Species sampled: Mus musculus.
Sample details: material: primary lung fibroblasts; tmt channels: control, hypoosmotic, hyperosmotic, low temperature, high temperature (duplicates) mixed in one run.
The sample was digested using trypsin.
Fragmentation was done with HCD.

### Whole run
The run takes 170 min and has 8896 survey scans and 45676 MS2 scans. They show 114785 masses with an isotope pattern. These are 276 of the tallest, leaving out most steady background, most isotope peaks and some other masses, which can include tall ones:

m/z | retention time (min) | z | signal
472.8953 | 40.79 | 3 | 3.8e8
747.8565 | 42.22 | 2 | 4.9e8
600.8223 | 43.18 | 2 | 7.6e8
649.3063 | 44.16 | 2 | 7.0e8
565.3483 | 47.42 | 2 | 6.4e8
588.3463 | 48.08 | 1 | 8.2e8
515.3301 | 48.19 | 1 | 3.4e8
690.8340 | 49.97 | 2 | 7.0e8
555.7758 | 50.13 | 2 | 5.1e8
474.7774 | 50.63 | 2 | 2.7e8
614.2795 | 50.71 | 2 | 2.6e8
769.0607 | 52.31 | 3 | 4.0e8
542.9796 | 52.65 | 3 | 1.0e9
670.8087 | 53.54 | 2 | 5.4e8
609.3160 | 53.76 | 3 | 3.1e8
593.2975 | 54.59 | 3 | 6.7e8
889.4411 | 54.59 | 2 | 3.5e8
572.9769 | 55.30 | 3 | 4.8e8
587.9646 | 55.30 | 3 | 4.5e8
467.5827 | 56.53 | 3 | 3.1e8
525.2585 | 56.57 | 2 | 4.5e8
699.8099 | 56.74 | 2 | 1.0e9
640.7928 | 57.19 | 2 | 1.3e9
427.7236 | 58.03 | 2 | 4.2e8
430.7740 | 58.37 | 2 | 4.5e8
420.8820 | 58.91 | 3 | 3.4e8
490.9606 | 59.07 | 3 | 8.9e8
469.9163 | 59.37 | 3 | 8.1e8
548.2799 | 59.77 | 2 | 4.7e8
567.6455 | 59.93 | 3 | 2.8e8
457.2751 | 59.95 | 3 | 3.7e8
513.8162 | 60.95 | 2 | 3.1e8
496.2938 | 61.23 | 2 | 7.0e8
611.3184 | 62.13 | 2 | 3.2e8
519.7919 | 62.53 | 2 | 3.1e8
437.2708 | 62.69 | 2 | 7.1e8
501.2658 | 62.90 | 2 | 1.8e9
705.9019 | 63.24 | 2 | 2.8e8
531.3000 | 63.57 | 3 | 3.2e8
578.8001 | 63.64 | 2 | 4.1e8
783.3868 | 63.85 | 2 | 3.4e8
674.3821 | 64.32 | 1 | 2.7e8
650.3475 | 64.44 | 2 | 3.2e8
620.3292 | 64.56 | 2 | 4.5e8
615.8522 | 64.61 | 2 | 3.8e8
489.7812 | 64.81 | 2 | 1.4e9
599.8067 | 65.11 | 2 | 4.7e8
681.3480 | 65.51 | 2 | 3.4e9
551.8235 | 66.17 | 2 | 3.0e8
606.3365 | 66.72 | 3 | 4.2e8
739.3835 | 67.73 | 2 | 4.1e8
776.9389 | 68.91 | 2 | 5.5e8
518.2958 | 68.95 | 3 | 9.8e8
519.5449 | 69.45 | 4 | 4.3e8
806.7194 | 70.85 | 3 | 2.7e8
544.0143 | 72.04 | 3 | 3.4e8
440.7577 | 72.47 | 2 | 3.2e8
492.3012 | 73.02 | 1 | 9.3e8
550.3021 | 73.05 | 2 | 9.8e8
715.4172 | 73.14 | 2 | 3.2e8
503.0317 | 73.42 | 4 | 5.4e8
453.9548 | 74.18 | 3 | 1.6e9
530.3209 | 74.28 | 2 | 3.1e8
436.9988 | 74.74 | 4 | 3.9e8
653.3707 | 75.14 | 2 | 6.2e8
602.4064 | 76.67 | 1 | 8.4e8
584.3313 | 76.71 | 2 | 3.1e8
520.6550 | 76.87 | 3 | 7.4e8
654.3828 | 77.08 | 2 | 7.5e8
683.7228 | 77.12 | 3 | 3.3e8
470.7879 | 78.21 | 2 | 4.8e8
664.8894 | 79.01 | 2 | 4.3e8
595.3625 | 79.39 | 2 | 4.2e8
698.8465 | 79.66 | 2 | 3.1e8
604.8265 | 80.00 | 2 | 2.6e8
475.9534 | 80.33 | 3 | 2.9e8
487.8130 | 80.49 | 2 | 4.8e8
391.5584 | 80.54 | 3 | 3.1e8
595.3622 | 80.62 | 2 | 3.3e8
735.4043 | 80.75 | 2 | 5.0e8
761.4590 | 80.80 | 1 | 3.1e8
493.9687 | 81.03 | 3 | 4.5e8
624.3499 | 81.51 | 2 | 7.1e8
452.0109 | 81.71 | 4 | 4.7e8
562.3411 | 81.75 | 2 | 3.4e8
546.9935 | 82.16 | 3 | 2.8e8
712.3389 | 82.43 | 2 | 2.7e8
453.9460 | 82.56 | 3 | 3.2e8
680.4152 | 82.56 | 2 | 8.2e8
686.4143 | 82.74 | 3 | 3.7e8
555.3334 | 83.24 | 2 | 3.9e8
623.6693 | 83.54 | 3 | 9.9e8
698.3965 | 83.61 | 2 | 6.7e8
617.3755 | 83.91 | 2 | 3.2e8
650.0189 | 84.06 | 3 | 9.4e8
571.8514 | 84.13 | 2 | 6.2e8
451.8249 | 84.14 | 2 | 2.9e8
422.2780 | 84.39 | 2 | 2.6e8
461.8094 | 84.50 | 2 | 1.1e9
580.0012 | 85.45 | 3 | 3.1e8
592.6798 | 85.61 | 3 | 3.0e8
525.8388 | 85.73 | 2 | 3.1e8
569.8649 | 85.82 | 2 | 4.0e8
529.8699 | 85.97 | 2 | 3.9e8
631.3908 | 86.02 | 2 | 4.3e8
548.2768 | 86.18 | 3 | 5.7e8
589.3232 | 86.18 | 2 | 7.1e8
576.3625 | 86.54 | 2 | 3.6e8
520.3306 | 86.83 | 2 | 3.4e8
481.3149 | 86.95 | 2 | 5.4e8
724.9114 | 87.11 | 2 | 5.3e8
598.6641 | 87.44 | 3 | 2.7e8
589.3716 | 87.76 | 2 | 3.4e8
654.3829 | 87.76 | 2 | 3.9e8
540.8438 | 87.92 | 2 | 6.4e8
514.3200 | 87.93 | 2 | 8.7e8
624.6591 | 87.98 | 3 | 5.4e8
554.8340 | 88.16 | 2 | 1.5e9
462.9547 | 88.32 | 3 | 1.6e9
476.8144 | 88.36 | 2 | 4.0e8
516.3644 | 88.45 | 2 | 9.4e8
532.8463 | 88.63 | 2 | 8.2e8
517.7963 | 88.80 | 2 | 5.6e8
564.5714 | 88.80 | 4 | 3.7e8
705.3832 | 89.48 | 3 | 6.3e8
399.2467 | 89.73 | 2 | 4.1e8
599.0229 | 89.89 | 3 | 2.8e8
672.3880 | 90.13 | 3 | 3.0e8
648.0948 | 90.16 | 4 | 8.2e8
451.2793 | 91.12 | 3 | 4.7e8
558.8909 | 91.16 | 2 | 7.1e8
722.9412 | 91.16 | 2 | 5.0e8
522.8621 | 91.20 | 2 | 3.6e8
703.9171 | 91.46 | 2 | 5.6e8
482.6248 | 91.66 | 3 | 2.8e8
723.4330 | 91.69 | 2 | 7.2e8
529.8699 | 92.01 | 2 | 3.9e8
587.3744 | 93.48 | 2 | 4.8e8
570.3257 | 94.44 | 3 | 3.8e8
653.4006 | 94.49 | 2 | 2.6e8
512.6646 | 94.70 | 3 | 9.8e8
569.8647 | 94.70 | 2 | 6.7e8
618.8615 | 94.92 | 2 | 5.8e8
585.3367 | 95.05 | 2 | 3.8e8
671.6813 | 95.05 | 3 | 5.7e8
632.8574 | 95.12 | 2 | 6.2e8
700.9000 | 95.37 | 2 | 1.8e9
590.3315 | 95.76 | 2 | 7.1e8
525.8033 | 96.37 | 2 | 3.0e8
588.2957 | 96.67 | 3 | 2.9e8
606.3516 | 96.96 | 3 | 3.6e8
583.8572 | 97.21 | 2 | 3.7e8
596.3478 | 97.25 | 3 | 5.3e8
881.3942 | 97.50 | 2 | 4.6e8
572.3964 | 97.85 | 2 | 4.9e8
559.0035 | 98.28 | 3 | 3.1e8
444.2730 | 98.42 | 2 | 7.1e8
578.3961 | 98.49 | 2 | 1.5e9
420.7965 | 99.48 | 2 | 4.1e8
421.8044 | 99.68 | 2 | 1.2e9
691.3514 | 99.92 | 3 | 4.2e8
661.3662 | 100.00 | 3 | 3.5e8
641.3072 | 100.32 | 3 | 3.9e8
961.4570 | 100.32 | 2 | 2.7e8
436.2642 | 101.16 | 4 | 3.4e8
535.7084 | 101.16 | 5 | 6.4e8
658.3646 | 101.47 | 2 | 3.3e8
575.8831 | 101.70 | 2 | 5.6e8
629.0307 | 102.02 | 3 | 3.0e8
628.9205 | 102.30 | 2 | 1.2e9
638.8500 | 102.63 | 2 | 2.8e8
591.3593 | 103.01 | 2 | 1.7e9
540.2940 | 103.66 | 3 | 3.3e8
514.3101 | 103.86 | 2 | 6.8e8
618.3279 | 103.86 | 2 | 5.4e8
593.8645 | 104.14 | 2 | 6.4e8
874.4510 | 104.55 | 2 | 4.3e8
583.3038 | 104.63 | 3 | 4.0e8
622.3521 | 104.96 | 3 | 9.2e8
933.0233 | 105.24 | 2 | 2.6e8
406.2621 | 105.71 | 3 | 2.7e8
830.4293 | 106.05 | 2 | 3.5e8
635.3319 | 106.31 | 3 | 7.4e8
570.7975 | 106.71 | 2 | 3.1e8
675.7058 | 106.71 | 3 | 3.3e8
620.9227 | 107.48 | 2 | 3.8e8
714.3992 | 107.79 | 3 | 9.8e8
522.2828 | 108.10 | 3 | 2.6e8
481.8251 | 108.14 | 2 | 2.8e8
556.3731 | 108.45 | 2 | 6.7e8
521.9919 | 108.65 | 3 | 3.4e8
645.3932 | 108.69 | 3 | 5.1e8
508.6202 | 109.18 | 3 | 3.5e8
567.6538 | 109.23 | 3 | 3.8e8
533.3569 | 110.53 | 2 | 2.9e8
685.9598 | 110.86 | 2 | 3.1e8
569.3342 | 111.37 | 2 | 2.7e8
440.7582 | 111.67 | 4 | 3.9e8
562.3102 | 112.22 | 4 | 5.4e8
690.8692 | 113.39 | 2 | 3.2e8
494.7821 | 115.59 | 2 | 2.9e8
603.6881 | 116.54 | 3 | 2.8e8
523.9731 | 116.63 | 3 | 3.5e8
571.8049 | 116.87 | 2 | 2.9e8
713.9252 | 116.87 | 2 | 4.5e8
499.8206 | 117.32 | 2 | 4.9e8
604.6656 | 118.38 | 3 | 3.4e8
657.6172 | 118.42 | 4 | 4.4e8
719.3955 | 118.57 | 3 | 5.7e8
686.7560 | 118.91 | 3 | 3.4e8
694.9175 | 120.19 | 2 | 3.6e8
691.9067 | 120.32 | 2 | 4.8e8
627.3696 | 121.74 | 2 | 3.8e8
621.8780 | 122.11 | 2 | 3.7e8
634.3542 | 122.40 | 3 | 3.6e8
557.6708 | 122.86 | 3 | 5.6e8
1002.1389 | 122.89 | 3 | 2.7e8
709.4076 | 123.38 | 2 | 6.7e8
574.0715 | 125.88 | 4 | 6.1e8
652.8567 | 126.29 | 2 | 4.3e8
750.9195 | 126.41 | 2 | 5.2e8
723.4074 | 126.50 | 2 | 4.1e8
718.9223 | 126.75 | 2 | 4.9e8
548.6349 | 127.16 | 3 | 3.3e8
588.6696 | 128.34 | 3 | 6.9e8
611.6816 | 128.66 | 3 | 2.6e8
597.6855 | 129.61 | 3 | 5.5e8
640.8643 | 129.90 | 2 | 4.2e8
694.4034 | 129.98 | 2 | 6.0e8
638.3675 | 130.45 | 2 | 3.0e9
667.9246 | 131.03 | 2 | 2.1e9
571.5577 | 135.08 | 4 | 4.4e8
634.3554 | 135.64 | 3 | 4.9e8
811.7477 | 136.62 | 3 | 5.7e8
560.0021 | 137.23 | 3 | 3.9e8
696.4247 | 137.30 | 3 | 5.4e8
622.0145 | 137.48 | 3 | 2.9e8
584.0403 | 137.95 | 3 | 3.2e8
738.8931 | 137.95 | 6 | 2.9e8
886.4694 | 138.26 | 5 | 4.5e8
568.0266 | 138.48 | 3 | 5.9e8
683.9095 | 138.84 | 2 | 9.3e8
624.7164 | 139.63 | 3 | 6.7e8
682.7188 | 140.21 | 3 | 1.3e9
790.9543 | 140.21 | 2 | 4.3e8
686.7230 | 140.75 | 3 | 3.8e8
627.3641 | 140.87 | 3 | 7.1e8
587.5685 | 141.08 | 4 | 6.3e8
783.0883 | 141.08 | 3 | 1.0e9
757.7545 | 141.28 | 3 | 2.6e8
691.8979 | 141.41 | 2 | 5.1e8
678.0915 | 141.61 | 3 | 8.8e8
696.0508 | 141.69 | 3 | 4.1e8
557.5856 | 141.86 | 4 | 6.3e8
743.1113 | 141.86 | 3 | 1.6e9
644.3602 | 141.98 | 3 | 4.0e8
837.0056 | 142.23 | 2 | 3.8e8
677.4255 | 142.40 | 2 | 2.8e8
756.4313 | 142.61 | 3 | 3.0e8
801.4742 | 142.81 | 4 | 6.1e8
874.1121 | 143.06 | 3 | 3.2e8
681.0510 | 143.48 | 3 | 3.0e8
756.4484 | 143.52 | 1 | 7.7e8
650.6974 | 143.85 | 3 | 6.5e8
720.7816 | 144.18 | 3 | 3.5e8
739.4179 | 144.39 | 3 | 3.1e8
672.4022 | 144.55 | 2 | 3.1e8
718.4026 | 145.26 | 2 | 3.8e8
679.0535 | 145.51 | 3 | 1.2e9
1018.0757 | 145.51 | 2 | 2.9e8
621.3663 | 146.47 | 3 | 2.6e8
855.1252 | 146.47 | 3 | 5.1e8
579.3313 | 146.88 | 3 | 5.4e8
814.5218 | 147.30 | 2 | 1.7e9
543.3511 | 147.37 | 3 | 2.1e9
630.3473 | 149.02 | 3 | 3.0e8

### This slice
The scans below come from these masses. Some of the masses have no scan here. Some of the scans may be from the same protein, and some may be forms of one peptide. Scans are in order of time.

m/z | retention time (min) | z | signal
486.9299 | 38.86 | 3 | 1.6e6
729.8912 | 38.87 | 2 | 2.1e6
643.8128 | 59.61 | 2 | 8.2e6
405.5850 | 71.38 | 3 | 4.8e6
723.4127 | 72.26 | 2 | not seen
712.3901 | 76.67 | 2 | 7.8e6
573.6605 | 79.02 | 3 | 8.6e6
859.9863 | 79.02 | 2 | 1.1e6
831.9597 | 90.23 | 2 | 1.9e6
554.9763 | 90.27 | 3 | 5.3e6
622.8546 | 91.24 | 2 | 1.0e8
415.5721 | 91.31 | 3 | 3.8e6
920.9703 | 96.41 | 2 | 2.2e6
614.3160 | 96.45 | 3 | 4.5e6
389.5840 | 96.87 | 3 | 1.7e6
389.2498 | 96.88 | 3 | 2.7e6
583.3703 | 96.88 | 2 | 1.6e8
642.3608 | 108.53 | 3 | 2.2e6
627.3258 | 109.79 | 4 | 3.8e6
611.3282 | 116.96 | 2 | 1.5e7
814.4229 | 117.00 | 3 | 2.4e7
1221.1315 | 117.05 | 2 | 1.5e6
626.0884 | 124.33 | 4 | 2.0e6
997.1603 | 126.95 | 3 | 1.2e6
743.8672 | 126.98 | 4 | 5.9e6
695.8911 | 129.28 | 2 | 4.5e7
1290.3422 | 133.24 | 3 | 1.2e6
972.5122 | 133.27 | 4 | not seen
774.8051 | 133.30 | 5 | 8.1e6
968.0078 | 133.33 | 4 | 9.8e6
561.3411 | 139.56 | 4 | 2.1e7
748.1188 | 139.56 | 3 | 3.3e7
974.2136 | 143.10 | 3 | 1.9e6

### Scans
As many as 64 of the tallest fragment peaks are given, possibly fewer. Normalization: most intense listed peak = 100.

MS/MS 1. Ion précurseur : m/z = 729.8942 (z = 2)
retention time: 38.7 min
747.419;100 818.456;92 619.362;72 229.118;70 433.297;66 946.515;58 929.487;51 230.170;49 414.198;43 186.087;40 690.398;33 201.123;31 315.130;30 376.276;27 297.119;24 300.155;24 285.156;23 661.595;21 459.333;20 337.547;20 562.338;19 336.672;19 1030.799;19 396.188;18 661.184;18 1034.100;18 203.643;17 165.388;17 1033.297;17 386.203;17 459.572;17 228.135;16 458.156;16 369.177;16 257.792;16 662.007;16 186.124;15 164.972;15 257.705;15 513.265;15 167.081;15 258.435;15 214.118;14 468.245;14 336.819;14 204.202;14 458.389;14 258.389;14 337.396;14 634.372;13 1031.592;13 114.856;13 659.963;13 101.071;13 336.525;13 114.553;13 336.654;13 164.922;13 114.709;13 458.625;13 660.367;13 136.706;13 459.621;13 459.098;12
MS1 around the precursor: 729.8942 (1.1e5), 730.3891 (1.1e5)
Peak assignments: 101.071 imm(Q), 186.087 internal-AN, 186.124 internal-NV-28, 201.123 a2, 214.118 internal-NV, 228.135 internal-VQ, 229.118 b2, 230.170 cleaved tag, 285.156 internal-ANV, 297.119 internal-EAN-18, 300.155 b3, 315.130 internal-EAN, 376.276 y1, 386.203 a4, 396.188 b4-18, 414.198 b4, 433.297 y2, 513.265 b5, 562.338 y3, 619.362 y4, 690.398 y5, 747.419 y6, 818.456 y7, 929.487 y8-17, 946.515 y8
Interpretation: VEANVQAGAGEGK(+229.16)
Probability: 0.90

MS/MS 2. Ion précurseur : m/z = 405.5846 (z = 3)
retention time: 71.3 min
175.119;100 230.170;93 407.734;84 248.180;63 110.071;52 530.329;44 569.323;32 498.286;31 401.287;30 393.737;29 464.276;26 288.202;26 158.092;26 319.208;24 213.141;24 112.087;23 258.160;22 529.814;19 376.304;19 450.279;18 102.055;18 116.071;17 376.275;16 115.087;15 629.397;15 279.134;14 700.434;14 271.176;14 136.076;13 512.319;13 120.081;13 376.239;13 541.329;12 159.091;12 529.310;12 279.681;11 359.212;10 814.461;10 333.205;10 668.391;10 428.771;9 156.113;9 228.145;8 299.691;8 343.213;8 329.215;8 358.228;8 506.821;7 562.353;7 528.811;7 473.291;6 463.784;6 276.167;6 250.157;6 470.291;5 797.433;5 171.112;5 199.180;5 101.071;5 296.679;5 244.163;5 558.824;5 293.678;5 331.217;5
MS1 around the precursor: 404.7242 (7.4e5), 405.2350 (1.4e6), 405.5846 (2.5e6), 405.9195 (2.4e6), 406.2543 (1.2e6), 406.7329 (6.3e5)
Peak assignments: 102.055 imm(E), 112.087 imm(R-17), 158.092 y1-17, 171.112 internal-AV, 175.119 y1, 228.145 internal-RA, 230.170 cleaved tag, 258.160 b2^2, 271.176 y2-17, 288.202 y2, 293.678 b3^2, 331.217 a1, 343.213 b4^2, 359.212 b1, 401.287 y3, 407.734 b5^2, 428.771 y7^2, 464.276 b6^2, 498.286 b2-17, 512.319 y4-18, 530.329 y4, 569.323 b3-17, 629.397 y5, 668.391 b4-17, 700.434 y6, 797.433 b5-17, 814.461 b5
Interpretation: (+229.16)-ERAVELLR
Probability: 0.99

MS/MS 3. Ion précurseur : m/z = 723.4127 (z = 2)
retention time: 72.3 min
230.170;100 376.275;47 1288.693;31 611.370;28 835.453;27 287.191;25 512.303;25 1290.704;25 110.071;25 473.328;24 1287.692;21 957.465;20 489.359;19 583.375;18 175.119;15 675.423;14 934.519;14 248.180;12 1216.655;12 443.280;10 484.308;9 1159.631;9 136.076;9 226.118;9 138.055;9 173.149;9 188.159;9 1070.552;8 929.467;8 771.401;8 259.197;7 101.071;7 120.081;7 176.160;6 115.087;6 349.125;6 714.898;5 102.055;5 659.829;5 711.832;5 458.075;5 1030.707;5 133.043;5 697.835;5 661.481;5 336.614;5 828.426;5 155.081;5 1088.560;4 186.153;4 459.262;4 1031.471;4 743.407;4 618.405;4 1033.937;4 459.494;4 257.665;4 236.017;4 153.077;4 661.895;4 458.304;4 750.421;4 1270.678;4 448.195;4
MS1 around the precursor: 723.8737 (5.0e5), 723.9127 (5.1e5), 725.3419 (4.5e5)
Peak assignments: 101.071 imm(Q), 102.055 imm(E), 133.043 imm(C(cam)), 230.170 cleaved tag, 259.197 a1, 287.191 b1, 376.275 y1, 484.308 a3, 489.359 y2, 512.303 b3, 583.375 a4, 611.370 b4, 618.405 y3, 675.423 y4, 714.898 prec-17^2, 743.407 a5, 771.401 b5, 828.426 b6, 835.453 y5, 929.467 a7, 934.519 y6, 957.465 b7, 1070.552 b8, 1159.631 y8
Interpretation: (+229.16)-GPQVC(+57.02)GELK(+229.16)
Probability: 0.99

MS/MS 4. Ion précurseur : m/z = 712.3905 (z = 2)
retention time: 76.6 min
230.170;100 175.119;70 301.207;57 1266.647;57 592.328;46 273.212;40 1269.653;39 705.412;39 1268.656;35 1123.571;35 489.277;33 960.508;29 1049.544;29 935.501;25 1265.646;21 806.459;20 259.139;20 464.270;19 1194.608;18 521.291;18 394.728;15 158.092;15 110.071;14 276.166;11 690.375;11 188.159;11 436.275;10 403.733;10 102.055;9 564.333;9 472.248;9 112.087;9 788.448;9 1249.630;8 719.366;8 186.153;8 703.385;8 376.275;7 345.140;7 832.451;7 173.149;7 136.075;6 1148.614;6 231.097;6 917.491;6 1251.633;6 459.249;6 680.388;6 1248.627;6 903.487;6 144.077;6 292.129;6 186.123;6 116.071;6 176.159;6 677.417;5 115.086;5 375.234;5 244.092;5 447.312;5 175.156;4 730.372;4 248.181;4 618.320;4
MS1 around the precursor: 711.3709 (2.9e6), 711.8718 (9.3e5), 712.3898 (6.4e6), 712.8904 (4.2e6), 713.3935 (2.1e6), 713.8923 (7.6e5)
Peak assignments: 102.055 imm(E), 112.087 imm(R-17), 136.075 imm(Y), 158.092 y1-17, 175.119 y1, 230.170 cleaved tag, 231.097 internal-TE, 244.092 internal-EN, 259.139 y2-17, 273.212 a1, 276.166 y2, 292.129 internal-YGA, 301.207 b1, 345.140 internal-TEN, 375.234 y3, 436.275 a2, 464.270 b2, 472.248 y4-17, 489.277 y4, 521.291 b3, 564.333 a4, 592.328 b4, 618.320 y5, 677.417 a5, 703.385 prec-18^2, 705.412 b5, 719.366 y6, 788.448 b6-18, 806.459 b6, 832.451 y7, 903.487 y8, 917.491 b7-18, 935.501 b7, 960.508 y9, 1049.544 b8, 1123.571 y10, 1148.614 b9
Interpretation: (+229.16)-AYGALTENVTR
Probability: 0.99

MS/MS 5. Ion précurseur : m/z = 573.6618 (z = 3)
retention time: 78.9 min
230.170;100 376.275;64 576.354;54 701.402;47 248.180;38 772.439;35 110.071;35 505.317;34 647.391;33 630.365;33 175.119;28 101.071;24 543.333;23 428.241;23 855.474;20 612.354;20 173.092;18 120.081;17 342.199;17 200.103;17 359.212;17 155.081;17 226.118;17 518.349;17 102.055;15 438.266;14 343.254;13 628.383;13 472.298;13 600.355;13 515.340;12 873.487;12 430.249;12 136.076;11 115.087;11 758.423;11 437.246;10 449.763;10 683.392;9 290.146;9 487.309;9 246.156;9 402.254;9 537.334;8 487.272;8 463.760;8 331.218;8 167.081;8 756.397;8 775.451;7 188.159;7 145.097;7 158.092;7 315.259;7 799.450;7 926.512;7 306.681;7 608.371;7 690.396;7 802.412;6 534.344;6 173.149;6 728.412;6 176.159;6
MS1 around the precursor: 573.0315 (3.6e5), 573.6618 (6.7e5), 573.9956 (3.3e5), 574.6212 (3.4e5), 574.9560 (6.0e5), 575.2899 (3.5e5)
Peak assignments: 101.071 imm(Q), 102.055 imm(E), 145.097 internal-AT-28, 155.081 internal-AT-18, 173.092 internal-AT, 200.103 internal-AQ, 230.170 cleaved tag, 331.218 a1, 359.212 b1, 376.275 y1, 402.254 a2, 430.249 b2, 487.309 y2-18, 505.317 y2, 515.340 a3, 543.333 b3, 576.354 y3, 612.354 b4-18, 630.365 b4, 647.391 y4, 683.392 b5-18, 701.402 b5, 758.423 y5-17, 772.439 b6, 775.451 y5, 855.474 b7-18, 873.487 b7, 926.512 b8-18
Interpretation: (+229.16)-EALSAATAQAAEK(+229.16)
Probability: 0.99

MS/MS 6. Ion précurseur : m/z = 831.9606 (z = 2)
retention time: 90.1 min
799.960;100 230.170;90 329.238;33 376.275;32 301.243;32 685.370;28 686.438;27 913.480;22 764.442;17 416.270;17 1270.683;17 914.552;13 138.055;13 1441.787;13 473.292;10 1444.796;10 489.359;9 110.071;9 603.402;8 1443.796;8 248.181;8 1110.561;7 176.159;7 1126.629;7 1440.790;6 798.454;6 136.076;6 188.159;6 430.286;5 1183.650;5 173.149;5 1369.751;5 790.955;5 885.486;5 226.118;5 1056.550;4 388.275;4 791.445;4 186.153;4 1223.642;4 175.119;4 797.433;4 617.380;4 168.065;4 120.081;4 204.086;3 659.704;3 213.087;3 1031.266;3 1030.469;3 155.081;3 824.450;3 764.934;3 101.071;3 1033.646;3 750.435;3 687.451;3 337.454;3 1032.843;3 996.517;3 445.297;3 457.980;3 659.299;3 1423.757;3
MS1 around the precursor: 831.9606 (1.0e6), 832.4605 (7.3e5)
Peak assignments: 230.170 cleaved tag, 301.243 a1, 329.238 b1, 376.275 y1, 388.275 a2, 416.270 b2, 445.297 a3, 473.292 b3, 489.359 y2, 603.402 y3, 685.370 b5, 686.438 y4-64, 750.435 y4, 798.454 b6, 799.960 prec-64^2, 885.486 a7, 913.480 b7, 914.552 y6-64, 996.517 b8-64, 1110.561 b9-64, 1126.629 y8-64, 1183.650 y9-64, 1223.642 b10-64, 1270.683 y10-64
Interpretation: (+229.16)-VSGPDLDM(+15.99)NLK(+229.16)
Probability: 0.99

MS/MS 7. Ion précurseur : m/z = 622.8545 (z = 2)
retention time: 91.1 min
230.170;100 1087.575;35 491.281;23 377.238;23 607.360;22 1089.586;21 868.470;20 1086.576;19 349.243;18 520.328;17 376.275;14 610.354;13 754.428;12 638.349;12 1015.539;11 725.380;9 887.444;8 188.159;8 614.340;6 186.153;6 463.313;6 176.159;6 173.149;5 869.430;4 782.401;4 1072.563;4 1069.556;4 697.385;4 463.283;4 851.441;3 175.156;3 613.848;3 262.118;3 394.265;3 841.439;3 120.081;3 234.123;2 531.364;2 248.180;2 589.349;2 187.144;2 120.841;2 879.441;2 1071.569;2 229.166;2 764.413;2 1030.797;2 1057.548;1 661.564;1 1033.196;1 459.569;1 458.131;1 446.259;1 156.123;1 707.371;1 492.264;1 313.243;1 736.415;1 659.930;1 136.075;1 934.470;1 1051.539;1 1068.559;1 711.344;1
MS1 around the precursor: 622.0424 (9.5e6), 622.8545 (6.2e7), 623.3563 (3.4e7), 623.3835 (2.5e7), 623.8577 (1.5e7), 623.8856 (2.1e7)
Peak assignments: 120.081 imm(F), 230.170 cleaved tag, 234.123 internal-NF-28, 262.118 internal-NF, 349.243 a1, 376.275 y1, 377.238 b1, 463.283 a2, 491.281 b2, 520.328 y3, 589.349 y4-18, 607.360 y4, 610.354 a3, 613.848 prec-18^2, 614.340 prec-17^2, 638.349 b3, 697.385 a4, 707.371 b4-18, 725.380 b4, 736.415 y5-18, 754.428 y5, 782.401 b5, 841.439 a6, 868.470 y6, 869.430 b6
Interpretation: (+229.16)-FNFSGSK(+229.16)
Probability: 0.99

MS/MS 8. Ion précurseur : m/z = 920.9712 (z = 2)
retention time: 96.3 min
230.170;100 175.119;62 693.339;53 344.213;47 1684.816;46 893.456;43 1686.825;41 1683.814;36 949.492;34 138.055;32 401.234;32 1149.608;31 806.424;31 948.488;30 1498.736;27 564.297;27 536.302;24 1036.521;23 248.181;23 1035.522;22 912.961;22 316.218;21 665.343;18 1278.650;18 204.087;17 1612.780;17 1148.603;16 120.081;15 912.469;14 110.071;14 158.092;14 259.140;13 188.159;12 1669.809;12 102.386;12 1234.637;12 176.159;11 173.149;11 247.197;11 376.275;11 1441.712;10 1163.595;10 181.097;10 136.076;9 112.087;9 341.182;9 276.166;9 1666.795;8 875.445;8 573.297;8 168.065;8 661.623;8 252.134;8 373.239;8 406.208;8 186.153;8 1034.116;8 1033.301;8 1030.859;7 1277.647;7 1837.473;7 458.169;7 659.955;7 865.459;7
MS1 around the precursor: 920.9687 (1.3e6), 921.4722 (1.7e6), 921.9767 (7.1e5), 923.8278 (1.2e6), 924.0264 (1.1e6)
Peak assignments: 112.087 imm(R-17), 120.081 imm(F), 136.076 imm(Y), 158.092 y1-17, 175.119 y1, 230.170 cleaved tag, 259.140 y2-17, 276.166 y2, 316.218 a1, 341.182 internal-PTAA, 344.213 b1, 373.239 a2, 401.234 b2, 406.208 y3-17, 536.302 a3, 564.297 b3, 665.343 a4, 693.339 b4, 806.424 b5, 865.459 a6, 875.445 b6-18, 893.456 b6, 948.488 y9, 949.492 y9 M+1, 1035.522 y10, 1036.521 y10 M+1, 1148.603 y11, 1277.647 y12
Interpretation: (+229.16)-NGYELSPTAAANFTR
Probability: 0.99

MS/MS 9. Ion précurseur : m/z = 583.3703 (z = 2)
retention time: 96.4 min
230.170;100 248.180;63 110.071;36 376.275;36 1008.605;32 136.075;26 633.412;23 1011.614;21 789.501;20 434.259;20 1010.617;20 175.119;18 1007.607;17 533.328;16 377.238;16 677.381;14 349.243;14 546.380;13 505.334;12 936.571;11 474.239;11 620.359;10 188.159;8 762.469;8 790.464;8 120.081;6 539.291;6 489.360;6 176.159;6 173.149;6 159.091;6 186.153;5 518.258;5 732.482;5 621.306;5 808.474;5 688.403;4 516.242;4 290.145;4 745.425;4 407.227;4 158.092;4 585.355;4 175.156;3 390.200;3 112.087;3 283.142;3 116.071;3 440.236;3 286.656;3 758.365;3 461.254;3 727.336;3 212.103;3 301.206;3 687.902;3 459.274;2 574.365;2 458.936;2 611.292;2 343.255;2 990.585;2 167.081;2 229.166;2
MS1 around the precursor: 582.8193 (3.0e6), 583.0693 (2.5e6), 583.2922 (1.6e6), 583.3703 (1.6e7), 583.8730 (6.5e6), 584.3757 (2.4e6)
Peak assignments: 120.081 imm(F), 230.170 cleaved tag, 349.243 a1, 376.275 y1, 377.238 b1, 434.259 b2, 489.360 y2, 505.334 a3, 533.328 b3, 546.380 y3, 574.365 prec-18^2, 620.359 b4, 633.412 y4, 677.381 b5, 732.482 y5, 762.469 a6, 789.501 y6, 790.464 b6
Interpretation: (+229.16)-FGVSGIK(+229.16)
Probability: 0.99

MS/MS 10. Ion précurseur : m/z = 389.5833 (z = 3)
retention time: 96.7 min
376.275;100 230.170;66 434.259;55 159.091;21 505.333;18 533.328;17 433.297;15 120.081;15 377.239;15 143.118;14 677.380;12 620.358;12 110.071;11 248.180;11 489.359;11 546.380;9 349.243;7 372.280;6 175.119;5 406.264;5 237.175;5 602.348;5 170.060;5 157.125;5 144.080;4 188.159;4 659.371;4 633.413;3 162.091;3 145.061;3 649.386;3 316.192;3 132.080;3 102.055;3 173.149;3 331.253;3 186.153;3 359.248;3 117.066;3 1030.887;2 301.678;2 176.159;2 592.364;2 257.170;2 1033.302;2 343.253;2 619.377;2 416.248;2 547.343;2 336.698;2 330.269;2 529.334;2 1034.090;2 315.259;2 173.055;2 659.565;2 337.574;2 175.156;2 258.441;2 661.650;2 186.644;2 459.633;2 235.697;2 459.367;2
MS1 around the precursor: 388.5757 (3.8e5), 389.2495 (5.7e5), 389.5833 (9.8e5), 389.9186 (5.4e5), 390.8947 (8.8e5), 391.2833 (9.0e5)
Peak assignments: 117.066 internal-SG-28, 120.081 imm(F), 145.061 internal-SG, 230.170 cleaved tag, 349.243 a1, 359.248 y1-17, 376.275 y1, 377.239 b1, 406.264 a2, 416.248 b2-18, 434.259 b2, 489.359 y2, 505.333 a3, 533.328 b3, 546.380 y3, 592.364 a4, 602.348 b4-18, 620.358 b4, 633.413 y4, 649.386 a5, 659.371 b5-18, 677.380 b5
Interpretation: (+229.16)-FGVSGIK(+229.16) isolated at M+1
Probability: 0.99

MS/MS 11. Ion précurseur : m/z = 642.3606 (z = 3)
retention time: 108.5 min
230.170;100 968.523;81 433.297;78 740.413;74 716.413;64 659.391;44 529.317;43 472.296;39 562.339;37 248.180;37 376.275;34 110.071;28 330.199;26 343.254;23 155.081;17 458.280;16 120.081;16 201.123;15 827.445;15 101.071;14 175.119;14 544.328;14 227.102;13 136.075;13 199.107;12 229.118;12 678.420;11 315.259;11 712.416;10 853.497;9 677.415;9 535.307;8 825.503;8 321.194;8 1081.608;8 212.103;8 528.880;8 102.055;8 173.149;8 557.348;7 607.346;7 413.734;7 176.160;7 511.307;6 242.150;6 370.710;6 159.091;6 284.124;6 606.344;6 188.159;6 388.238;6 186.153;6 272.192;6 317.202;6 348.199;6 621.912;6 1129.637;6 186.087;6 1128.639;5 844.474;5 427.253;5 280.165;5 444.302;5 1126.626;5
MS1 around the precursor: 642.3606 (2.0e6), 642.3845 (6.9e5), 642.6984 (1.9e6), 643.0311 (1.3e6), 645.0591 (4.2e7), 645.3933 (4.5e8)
Peak assignments: 101.071 imm(Q), 102.055 imm(E), 155.081 internal-GP, 186.087 internal-QG, 199.107 internal-PE-28, 201.123 internal-ID-28, 212.103 internal-PN, 227.102 internal-PE, 229.118 internal-ID, 230.170 cleaved tag, 242.150 internal-LQ, 284.124 internal-EGP, 315.259 a1, 321.194 y4-18^2, 330.199 y4^2, 343.254 b1, 376.275 y1, 413.734 y6-18^2, 433.297 y2, 444.302 a2, 472.296 b2, 511.307 b3-18, 529.317 b3, 544.328 y3-18, 562.339 y3, 659.391 y4, 712.416 a5, 716.413 y5, 740.413 b5, 825.503 a6, 827.445 y6-17, 844.474 y6, 853.497 b6, 968.523 b7, 1081.608 b8
Interpretation: (+229.16)-LEGPNIDLQGPEGK(+229.16)
Probability: 0.99

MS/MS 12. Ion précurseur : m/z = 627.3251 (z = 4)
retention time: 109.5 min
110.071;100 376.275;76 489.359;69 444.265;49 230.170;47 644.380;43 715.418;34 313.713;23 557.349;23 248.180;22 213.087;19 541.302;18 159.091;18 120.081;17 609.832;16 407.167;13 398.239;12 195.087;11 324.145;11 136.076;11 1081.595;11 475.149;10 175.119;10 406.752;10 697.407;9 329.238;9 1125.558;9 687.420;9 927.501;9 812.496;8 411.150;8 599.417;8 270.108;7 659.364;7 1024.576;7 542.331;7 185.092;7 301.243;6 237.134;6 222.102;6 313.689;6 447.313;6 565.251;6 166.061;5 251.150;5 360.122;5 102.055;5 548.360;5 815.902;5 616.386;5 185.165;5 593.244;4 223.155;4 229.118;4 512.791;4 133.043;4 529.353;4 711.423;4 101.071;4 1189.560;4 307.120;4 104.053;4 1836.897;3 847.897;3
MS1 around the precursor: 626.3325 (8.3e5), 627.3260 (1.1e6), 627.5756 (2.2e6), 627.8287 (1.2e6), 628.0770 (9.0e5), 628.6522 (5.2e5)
Peak assignments: 104.053 imm(M), 110.071 imm(H), 159.091 imm(W), 185.092 internal-PD-28, 195.087 internal-HG, 213.087 internal-PD, 223.155 internal-HL-28, 229.118 internal-DI, 230.170 cleaved tag, 237.134 internal-VH, 251.150 internal-HL, 270.108 internal-GPD, 301.243 a1, 313.713 y3^2, 324.145 internal-WH, 329.238 b1, 360.122 internal-PDM(+15.99), 376.275 y1, 398.239 y4-17^2, 406.752 y4^2, 407.167 internal-HGPD, 444.265 b2, 475.149 internal-PDM(+15.99)D, 489.359 y2, 512.791 y6^2, 529.353 a3, 541.302 y7^2, 557.349 b3, 609.832 y8^2, 616.386 a4, 644.380 b4, 659.364 y9^2, 687.420 a5, 697.407 b5-18, 715.418 b5, 812.496 y4, 847.897 b14^2, 927.501 b7, 1024.576 y6, 1081.595 y7, 1125.558 b9-64, 1189.560 b9
Interpretation: (+229.16)-VDISAPDM(+15.99)DVHGPDWHLK(+229.16)
Probability: 0.99

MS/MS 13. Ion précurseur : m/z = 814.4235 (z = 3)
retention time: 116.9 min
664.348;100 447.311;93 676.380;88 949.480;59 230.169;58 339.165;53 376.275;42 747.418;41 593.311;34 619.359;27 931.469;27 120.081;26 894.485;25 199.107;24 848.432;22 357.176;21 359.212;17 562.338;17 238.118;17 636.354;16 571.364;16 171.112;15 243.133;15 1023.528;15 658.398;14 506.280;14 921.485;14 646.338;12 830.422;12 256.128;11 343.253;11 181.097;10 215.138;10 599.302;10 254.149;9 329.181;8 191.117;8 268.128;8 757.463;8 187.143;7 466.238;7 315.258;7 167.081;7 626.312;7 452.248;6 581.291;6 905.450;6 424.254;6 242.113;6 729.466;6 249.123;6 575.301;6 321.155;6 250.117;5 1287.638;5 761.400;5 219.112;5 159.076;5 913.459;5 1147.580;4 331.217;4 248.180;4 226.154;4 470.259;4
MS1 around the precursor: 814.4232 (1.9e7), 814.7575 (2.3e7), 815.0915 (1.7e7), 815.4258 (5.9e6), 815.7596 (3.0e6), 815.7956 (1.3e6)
Peak assignments: 120.081 imm(F), 159.076 internal-SA, 171.112 internal-TP-28, 181.097 internal-TP-18, 187.143 internal-TL-28, 191.117 internal-FA-28, 199.107 internal-TP, 215.138 internal-TL, 219.112 internal-FA, 230.169 cleaved tag, 238.118 internal-SAP-18, 243.133 internal-LE, 256.128 internal-SAP, 331.217 a1, 357.176 internal-APST, 359.212 b1, 376.275 y1, 447.311 y2, 470.259 internal-PTGTL, 506.280 b2, 562.338 y3, 575.301 b3-18, 593.311 b3, 599.302 internal-PTGTLE, 619.359 y4, 636.354 a4, 646.338 b4-18, 664.348 b4, 676.380 y5, 747.418 y6, 761.400 b5, 830.422 b6-18, 848.432 b6, 894.485 y7, 921.485 a7, 931.469 b7-18, 949.480 b7, 1023.528 y8, 1147.580 b9, 1287.638 b11-18
Interpretation: (+229.16)-EFSAPSTPTGTLEFAGGDAK(+229.16)
Probability: 0.99

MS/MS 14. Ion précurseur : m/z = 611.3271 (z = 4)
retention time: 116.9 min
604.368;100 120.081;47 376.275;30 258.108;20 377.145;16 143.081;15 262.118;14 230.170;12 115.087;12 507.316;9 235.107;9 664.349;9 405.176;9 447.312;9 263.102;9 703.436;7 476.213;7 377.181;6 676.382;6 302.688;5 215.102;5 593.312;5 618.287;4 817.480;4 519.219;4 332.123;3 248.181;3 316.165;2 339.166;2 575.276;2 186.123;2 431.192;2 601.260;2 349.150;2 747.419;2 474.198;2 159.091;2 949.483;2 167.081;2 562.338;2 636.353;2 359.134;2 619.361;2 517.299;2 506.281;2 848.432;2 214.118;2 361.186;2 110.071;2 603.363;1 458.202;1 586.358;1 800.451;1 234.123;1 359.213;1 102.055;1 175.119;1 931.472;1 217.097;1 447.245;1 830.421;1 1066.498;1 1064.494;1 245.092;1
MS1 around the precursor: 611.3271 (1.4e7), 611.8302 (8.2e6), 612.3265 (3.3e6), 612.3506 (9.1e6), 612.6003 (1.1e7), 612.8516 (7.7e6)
Peak assignments: 102.055 imm(E), 120.081 imm(F), 230.170 cleaved tag, 359.213 b1, 376.275 y1, 405.176 internal-EFAG, 447.312 y2, 506.281 b2, 562.338 y3, 593.312 b3, 619.361 y4, 636.353 a4, 664.349 b4, 676.382 y5, 747.419 y6, 830.421 b6-18, 848.432 b6, 931.472 b7-18, 949.483 b7
Interpretation: (+229.16)-EFSAPSTPTGTLEFAGGDAK(+229.16) isolated at M+1
Probability: 0.90

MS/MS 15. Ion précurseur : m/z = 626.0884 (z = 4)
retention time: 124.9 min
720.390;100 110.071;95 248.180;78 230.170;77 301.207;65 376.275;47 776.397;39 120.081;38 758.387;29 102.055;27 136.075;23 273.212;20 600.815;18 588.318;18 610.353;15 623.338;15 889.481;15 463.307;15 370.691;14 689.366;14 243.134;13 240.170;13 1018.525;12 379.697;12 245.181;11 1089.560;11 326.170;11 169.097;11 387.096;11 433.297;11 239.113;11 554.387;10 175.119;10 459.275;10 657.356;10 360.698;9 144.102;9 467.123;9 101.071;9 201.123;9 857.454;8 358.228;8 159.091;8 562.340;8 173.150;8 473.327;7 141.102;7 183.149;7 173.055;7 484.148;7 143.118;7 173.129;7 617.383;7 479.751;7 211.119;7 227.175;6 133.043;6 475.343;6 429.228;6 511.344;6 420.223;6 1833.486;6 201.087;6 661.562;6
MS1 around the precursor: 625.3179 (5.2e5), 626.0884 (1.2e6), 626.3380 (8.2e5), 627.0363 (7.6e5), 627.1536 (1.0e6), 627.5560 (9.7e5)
Peak assignments: 101.071 imm(Q), 102.055 imm(E), 110.071 imm(H), 133.043 imm(C(cam)), 173.129 internal-SL-28, 201.087 internal-EA, 201.123 internal-SL, 211.119 internal-TH-28, 227.175 internal-LL, 230.170 cleaved tag, 239.113 internal-TH, 243.134 internal-LE, 358.228 b1, 360.698 y4^2, 376.275 y1, 420.223 y5-18^2, 429.228 y5^2, 459.275 b2, 463.307 y2, 479.751 y6^2, 588.318 b3, 600.815 y8^2, 623.338 y3, 657.356 y9^2, 689.366 b4, 720.390 y4, 758.387 b5-18, 776.397 b5, 857.454 y5, 889.481 b6, 1018.525 b7, 1089.560 b8
Interpretation: (+229.16)-QTETSLEAVLLETHPC(+57.02)SK(+229.16)
Probability: 0.99

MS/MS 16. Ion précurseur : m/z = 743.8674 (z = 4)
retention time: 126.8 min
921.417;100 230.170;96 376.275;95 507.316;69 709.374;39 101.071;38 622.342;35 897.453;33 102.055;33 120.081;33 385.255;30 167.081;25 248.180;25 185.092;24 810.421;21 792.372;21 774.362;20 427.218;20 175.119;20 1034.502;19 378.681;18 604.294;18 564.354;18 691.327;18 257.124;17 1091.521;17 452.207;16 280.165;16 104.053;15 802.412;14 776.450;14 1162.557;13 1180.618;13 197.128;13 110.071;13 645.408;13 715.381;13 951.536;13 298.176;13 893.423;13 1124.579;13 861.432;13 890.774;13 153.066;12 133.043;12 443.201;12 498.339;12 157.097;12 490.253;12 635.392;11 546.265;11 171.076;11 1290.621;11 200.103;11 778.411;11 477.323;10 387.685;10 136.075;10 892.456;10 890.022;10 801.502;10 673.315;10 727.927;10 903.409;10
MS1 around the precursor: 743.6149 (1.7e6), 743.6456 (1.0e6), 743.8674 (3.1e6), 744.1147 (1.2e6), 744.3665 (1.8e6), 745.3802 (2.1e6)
Peak assignments: 101.071 imm(Q), 102.055 imm(E), 104.053 imm(M), 157.097 internal-PS-28, 167.081 internal-PS-18, 185.092 internal-PS, 200.103 internal-AQ, 230.170 cleaved tag, 257.124 internal-GAQ, 280.165 internal-PSL-18, 298.176 internal-PSL, 376.275 y1, 427.218 internal-PSLE, 490.253 b2, 507.316 y2, 604.294 b4, 622.342 y3, 673.315 b5-18, 691.327 b5, 709.374 y4, 774.362 b6-18, 792.372 b6, 810.421 y5, 893.423 a7, 897.453 y6, 903.409 b7-18, 921.417 b7, 1034.502 b8, 1091.521 b9, 1124.579 y9, 1162.557 b10, 1290.621 b11
Interpretation: (+229.16)-MEGGSTEIGAQMPSLEGGLSTSDMK(+229.16) isolated at M+1
Probability: 0.99

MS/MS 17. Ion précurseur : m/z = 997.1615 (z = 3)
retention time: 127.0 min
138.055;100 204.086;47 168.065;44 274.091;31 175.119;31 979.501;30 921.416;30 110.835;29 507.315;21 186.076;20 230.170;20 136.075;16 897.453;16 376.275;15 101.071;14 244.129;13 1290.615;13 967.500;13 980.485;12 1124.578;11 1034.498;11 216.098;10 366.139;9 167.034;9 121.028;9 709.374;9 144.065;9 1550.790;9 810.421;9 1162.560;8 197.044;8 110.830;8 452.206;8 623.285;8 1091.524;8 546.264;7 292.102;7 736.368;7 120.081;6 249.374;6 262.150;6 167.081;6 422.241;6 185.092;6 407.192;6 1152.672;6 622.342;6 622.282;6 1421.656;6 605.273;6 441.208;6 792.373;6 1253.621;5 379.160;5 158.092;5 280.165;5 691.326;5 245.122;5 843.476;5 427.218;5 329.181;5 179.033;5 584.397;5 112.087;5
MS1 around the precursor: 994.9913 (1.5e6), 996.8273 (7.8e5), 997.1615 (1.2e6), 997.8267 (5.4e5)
Peak assignments: 101.071 imm(Q), 230.170 cleaved tag, 376.275 y1, 427.218 internal-PSLE, 507.315 y2, 622.342 y3, 691.326 b5, 709.374 y4, 792.373 b6, 810.421 y5, 897.453 y6, 921.416 b7, 1034.498 b8, 1091.524 b9, 1124.578 y9, 1162.560 b10, 1253.621 y10, 1290.615 b11, 1550.790 y13
Interpretation: (+229.16)-MEGGSTEIGAQM(+15.99)PSLEGGLSTSDMK(+229.16) isolated at M+2
Probability: 0.70
Could also be: (+229.16)-MEGGSTEIGAQMP(+15.99)SLEGGLSTSDMK(+229.16) isolated at M+2 (0.20)
These differ only in where the modification sits.

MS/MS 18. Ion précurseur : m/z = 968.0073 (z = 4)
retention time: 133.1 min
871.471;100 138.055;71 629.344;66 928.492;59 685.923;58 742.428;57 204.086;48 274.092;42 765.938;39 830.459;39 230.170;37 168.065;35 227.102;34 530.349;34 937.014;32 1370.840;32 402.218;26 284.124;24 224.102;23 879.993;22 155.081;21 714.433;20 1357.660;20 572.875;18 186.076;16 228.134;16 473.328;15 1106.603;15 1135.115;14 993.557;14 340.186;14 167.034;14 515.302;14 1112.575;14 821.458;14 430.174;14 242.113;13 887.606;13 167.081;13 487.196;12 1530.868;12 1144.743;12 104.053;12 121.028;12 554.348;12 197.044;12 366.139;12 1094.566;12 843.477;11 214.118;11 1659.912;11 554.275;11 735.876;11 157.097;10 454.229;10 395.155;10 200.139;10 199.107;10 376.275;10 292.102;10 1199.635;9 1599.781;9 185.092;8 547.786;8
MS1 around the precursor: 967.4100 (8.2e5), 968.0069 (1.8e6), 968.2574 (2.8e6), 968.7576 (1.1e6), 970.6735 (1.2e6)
Peak assignments: 104.053 imm(M), 155.081 internal-GP, 157.097 internal-PS-28, 167.081 internal-PS-18, 185.092 internal-PS, 199.107 internal-PE-28, 200.139 internal-IN-28, 214.118 internal-NV, 224.102 internal-GPS-18, 227.102 internal-PE, 228.134 internal-IN, 230.170 cleaved tag, 242.113 internal-GPS, 284.124 internal-EGP, 340.186 internal-PEL, 376.275 y1, 402.218 b2, 430.174 internal-PSMN, 454.229 internal-PELN, 473.328 y2, 515.302 b3, 530.349 y3, 572.875 y7^2, 629.344 b4, 685.923 y9^2, 714.433 a5, 742.428 b5, 765.938 y10^2, 821.458 y11-18^2, 830.459 y11^2, 843.477 a6, 871.471 b6, 879.993 y12^2, 887.606 y4, 928.492 b7, 937.014 y13^2, 993.557 y14^2, 1094.566 b9-18, 1106.603 y16^2, 1112.575 b9, 1135.115 y17^2, 1144.743 y7, 1199.635 y18^2, 1357.660 b11, 1370.840 y9, 1530.868 y10, 1599.781 b13, 1659.912 y11
Interpretation: (+229.16)-GDINIEGPSMNIEGPELNVEC(+57.02)PEGSLK(+229.16)GPK(+229.16) isolated at M+1
Probability: 0.99

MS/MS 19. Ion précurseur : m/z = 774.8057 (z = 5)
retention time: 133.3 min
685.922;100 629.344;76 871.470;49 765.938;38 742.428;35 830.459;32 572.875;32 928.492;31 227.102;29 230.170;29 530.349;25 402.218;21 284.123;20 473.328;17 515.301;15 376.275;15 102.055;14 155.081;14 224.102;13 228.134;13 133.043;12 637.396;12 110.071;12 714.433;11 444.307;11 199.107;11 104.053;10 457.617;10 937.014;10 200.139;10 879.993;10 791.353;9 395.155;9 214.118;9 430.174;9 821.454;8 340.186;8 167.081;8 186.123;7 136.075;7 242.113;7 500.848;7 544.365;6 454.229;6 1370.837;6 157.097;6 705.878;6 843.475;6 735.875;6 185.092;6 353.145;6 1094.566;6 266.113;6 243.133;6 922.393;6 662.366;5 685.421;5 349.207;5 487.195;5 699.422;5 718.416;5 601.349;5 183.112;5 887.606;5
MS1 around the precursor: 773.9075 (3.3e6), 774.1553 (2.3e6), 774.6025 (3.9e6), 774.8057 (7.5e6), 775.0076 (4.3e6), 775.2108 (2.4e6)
Peak assignments: 102.055 imm(E), 104.053 imm(M), 133.043 imm(C(cam)), 155.081 internal-GP, 157.097 internal-PS-28, 167.081 internal-PS-18, 185.092 internal-PS, 186.123 internal-NV-28, 199.107 internal-PE-28, 200.139 internal-IN-28, 214.118 internal-NV, 224.102 internal-GPS-18, 227.102 internal-PE, 228.134 internal-IN, 230.170 cleaved tag, 242.113 internal-GPS, 243.133 internal-IE, 266.113 internal-EGP-18, 284.123 internal-EGP, 340.186 internal-PEL, 376.275 y1, 402.218 b2, 430.174 internal-PSMN, 444.307 y4^2, 454.229 internal-PELN, 457.617 y9^3, 473.328 y2, 500.848 y5^2, 515.301 b3, 530.349 y3, 544.365 y6^2, 572.875 y7^2, 601.349 a4, 629.344 b4, 637.396 y8^2, 685.922 y9^2, 714.433 a5, 742.428 b5, 765.938 y10^2, 821.454 y11-18^2, 830.459 y11^2, 843.475 a6, 871.470 b6, 879.993 y12^2, 887.606 y4, 928.492 b7, 937.014 y13^2, 1094.566 b9-18, 1370.837 y9
Interpretation: (+229.16)-GDINIEGPSMNIEGPELNVEC(+57.02)PEGSLK(+229.16)GPK(+229.16) isolated at M+2
Probability: 0.85
Could also be: (+229.16)-GDINIEGPSMN(+0.98)IEGPELNVEC(+57.02)PEGSLK(+229.16)GPK(+229.16) isolated at M+1 (0.10); (+229.16)-GDINIEGPSMNIEGPELN(+0.98)VEC(+57.02)PEGSLK(+229.16)GPK(+229.16) isolated at M+1 (0.05)
The 1 Da shift has two readings: isotope or deamidation.

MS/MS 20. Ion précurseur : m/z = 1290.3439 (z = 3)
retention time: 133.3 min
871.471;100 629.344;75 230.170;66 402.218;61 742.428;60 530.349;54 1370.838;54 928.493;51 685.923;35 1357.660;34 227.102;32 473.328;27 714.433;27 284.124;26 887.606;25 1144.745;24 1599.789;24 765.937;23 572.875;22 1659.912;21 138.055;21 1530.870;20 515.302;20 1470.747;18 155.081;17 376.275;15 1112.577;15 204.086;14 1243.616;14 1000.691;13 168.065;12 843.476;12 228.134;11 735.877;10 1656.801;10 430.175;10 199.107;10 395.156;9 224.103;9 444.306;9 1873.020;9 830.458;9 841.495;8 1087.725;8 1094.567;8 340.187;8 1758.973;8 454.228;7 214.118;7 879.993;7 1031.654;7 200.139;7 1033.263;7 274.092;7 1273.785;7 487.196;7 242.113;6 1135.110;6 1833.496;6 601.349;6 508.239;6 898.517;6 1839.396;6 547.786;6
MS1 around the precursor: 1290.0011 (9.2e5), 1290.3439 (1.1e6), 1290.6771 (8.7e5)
Peak assignments: 155.081 internal-GP, 199.107 internal-PE-28, 200.139 internal-IN-28, 214.118 internal-NV, 224.103 internal-GPS-18, 227.102 internal-PE, 228.134 internal-IN, 230.170 cleaved tag, 242.113 internal-GPS, 284.124 internal-EGP, 340.187 internal-PEL, 376.275 y1, 402.218 b2, 430.175 internal-PSMN, 444.306 y4^2, 454.228 internal-PELN, 473.328 y2, 515.302 b3, 530.349 y3, 572.875 y7^2, 601.349 a4, 629.344 b4, 685.923 y9^2, 714.433 a5, 742.428 b5, 765.937 y10^2, 830.458 y11^2, 841.495 internal-PEGSLK(+229.16), 843.476 a6, 871.471 b6, 879.993 y12^2, 887.606 y4, 928.493 b7, 1000.691 y5, 1087.725 y6, 1094.567 b9-18, 1112.577 b9, 1135.110 y17^2, 1144.745 y7, 1243.616 b10, 1273.785 y8, 1357.660 b11, 1370.838 y9, 1470.747 b12, 1530.870 y10, 1599.789 b13, 1656.801 b14, 1659.912 y11, 1758.973 y12, 1873.020 y13
Interpretation: (+229.16)-GDINIEGPSMNIEGPELNVEC(+57.02)PEGSLK(+229.16)GPK(+229.16) isolated at M+1
Probability: 0.99

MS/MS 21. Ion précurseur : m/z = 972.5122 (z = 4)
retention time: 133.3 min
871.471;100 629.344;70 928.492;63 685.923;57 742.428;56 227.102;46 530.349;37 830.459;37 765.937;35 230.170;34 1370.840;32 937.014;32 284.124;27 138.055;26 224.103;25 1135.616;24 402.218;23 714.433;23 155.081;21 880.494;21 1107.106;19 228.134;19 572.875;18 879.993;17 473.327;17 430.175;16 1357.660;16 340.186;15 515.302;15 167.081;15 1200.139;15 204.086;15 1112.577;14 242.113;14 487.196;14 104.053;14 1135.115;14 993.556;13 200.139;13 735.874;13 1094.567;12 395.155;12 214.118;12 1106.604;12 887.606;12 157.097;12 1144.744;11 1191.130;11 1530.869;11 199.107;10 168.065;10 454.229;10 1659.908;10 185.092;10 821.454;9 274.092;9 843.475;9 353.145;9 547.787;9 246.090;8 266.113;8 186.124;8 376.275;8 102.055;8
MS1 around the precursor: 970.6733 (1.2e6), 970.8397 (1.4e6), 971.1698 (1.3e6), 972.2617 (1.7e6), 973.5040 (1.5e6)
Peak assignments: 102.055 imm(E), 104.053 imm(M), 155.081 internal-GP, 157.097 internal-PS-28, 167.081 internal-PS-18, 185.092 internal-PS, 186.124 internal-NV-28, 199.107 internal-PE-28, 200.139 internal-IN-28, 214.118 internal-NV, 224.103 internal-GPS-18, 227.102 internal-PE, 228.134 internal-IN, 230.170 cleaved tag, 242.113 internal-GPS, 266.113 internal-EGP-18, 284.124 internal-EGP, 340.186 internal-PEL, 376.275 y1, 402.218 b2, 454.229 internal-PELN, 473.327 y2, 515.302 b3, 530.349 y3, 572.875 y7^2, 629.344 b4, 685.923 y9^2, 714.433 a5, 742.428 b5, 765.937 y10^2, 821.454 y11-18^2, 830.459 y11^2, 843.475 a6, 871.471 b6, 879.993 y12^2, 880.494 y12^2 M+1, 887.606 y4, 928.492 b7, 937.014 y13^2, 993.556 y14^2, 1094.567 b9-18, 1106.604 y16^2, 1107.106 y16^2 M+1, 1112.577 b9, 1135.115 y17^2, 1135.616 y17^2 M+1, 1144.744 y7, 1191.130 y18-17^2, 1370.840 y9, 1530.869 y10, 1659.908 y11
Interpretation: (+229.16)-GDINIEGPSM(+15.99)NIEGPELNVEC(+57.02)PEGSLK(+229.16)GPK(+229.16) isolated at M+3
Probability: 0.70
Could also be: (+229.16)-GDINIEGPSMNIEGP(+15.99)ELNVEC(+57.02)PEGSLK(+229.16)GPK(+229.16) isolated at M+3 (0.25)
These differ only in where the modification sits.

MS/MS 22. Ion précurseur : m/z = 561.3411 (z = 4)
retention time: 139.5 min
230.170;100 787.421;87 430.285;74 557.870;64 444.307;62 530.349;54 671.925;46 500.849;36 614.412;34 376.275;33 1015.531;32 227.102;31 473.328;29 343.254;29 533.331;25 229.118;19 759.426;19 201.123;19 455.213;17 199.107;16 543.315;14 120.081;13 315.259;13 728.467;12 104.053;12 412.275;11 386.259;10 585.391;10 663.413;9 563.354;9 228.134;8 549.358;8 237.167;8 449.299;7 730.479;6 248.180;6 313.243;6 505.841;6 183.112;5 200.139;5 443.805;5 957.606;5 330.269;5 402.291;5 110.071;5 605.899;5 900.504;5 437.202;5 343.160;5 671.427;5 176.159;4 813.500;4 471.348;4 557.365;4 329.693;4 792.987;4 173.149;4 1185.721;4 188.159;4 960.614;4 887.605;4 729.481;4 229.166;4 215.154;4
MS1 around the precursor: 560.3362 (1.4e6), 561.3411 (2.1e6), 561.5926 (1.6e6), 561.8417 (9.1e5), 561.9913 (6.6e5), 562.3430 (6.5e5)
Peak assignments: 104.053 imm(M), 199.107 internal-PE-28, 200.139 internal-LN-28, 201.123 internal-ID-28, 227.102 internal-PE, 228.134 internal-LN, 229.118 internal-ID, 230.170 cleaved tag, 237.167 y2^2, 315.259 a1, 343.160 internal-DLN, 343.254 b1, 376.275 y1, 402.291 a2, 412.275 b2-18, 430.285 b2, 444.307 y4^2, 455.213 internal-PEID, 471.348 internal-LK(+229.16), 473.328 y2, 500.849 y5^2, 530.349 y3, 533.331 a3, 543.315 b3-18, 549.358 y6-17^2, 557.870 y6^2, 585.391 internal-NLK(+229.16), 605.899 y7-17^2, 614.412 y7^2, 663.413 y8-17^2, 671.925 y8^2, 728.467 y9^2, 759.426 a5, 787.421 b5, 792.987 y10^2, 887.605 y4, 900.504 b6, 1015.531 b7
Interpretation: (+229.16)-ISMPEIDLNLK(+229.16)GPK(+229.16)
Probability: 0.99

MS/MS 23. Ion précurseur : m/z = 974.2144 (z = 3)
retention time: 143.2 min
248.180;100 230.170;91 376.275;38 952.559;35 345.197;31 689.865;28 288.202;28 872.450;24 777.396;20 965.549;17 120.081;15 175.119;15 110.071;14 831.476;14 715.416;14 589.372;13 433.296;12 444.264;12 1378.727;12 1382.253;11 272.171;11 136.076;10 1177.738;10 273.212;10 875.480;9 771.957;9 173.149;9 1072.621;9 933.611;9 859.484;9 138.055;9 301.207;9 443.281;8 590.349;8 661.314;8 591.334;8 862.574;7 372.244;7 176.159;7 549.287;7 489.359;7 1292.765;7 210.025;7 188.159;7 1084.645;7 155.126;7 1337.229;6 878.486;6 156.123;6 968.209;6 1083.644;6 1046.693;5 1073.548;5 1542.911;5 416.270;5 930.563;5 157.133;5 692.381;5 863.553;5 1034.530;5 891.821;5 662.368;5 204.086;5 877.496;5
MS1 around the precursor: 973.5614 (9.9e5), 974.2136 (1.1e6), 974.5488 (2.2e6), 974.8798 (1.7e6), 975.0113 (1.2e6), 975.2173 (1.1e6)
Peak assignments: no assignments
Interpretation: no peptide assigned

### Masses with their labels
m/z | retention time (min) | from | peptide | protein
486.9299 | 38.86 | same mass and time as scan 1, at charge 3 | VEANVQAGAGEGK(+229.16) | Ahnak
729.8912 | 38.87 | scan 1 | VEANVQAGAGEGK(+229.16) | Ahnak
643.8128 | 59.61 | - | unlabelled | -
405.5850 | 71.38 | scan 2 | (+229.16)-ERAVELLR | Psmb2
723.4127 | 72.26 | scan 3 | (+229.16)-GPQVC(+57.02)GELK(+229.16) | Ahnak
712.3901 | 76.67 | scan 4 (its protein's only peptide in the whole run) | (+229.16)-AYGALTENVTR | Map3k2 (rests on one peptide)
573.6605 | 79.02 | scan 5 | (+229.16)-EALSAATAQAAEK(+229.16) | Vps13c
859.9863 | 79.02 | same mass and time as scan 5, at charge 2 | (+229.16)-EALSAATAQAAEK(+229.16) | Vps13c
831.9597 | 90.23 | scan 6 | (+229.16)-VSGPDLDM(+15.99)NLK(+229.16) | Ahnak
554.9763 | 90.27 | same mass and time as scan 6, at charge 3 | (+229.16)-VSGPDLDM(+15.99)NLK(+229.16) | Ahnak
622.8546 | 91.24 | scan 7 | (+229.16)-FNFSGSK(+229.16) | Ahnak
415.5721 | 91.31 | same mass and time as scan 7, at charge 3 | (+229.16)-FNFSGSK(+229.16) | Ahnak
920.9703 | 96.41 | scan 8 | (+229.16)-NGYELSPTAAANFTR | Psmb2
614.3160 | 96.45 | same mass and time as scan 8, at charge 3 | (+229.16)-NGYELSPTAAANFTR | Psmb2
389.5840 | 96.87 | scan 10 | (+229.16)-FGVSGIK(+229.16) isolated at M+1 | Ahnak
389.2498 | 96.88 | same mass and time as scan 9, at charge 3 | (+229.16)-FGVSGIK(+229.16) | Ahnak
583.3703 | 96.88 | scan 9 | (+229.16)-FGVSGIK(+229.16) | Ahnak
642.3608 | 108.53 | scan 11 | (+229.16)-LEGPNIDLQGPEGK(+229.16) | Ahnak
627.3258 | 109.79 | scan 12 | (+229.16)-VDISAPDM(+15.99)DVHGPDWHLK(+229.16) | Ahnak
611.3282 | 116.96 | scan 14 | (+229.16)-EFSAPSTPTGTLEFAGGDAK(+229.16) isolated at M+1 | Ahnak
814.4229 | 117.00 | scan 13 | (+229.16)-EFSAPSTPTGTLEFAGGDAK(+229.16) | Ahnak
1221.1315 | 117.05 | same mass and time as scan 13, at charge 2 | (+229.16)-EFSAPSTPTGTLEFAGGDAK(+229.16) | Ahnak
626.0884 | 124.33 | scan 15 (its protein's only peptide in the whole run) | (+229.16)-QTETSLEAVLLETHPC(+57.02)SK(+229.16) | Psmg1 (rests on one peptide)
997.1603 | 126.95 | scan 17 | (+229.16)-MEGGSTEIGAQM(+15.99)PSLEGGLSTSDMK(+229.16) isolated at M+2 (site uncertain) | Ahnak
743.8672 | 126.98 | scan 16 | (+229.16)-MEGGSTEIGAQMPSLEGGLSTSDMK(+229.16) isolated at M+1 | Ahnak
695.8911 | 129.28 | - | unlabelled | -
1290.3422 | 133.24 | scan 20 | (+229.16)-GDINIEGPSMNIEGPELNVEC(+57.02)PEGSLK(+229.16)GPK(+229.16) isolated at M+1 | Ahnak
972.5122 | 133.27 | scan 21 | (+229.16)-GDINIEGPSM(+15.99)NIEGPELNVEC(+57.02)PEGSLK(+229.16)GPK(+229.16) isolated at M+3 (site uncertain) | Ahnak
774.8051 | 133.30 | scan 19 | (+229.16)-GDINIEGPSMNIEGPELNVEC(+57.02)PEGSLK(+229.16)GPK(+229.16) isolated at M+2 | Ahnak
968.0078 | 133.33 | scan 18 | (+229.16)-GDINIEGPSMNIEGPELNVEC(+57.02)PEGSLK(+229.16)GPK(+229.16) isolated at M+1 | Ahnak
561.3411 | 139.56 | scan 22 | (+229.16)-ISMPEIDLNLK(+229.16)GPK(+229.16) | Ahnak
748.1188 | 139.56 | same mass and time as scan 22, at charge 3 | (+229.16)-ISMPEIDLNLK(+229.16)GPK(+229.16) | Ahnak
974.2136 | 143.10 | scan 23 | unlabelled | -

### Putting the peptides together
- Scans 1, 3, 6, 7, 9, 10, 11, 12, 13, 14, 16, 17, 18, 19, 20, 21 and 22: 11 peptides of AHNAK nucleoprotein (Ahnak, E9Q616). These scans cover residues 3085-3091, 3210-3216, 3229-3258, 4035-4048, 4076-4093, 4997-5010, 5028-5052, 5077-5087, 5206-5214, 5460-5472 and 5561-5580 of its 5656 residues.
- Scans 2 and 8: 2 peptides of Proteasome subunit beta type-2 (Psmb2, Q9R1P3). These scans cover residues 71-85 and 154-161 of its 201 residues.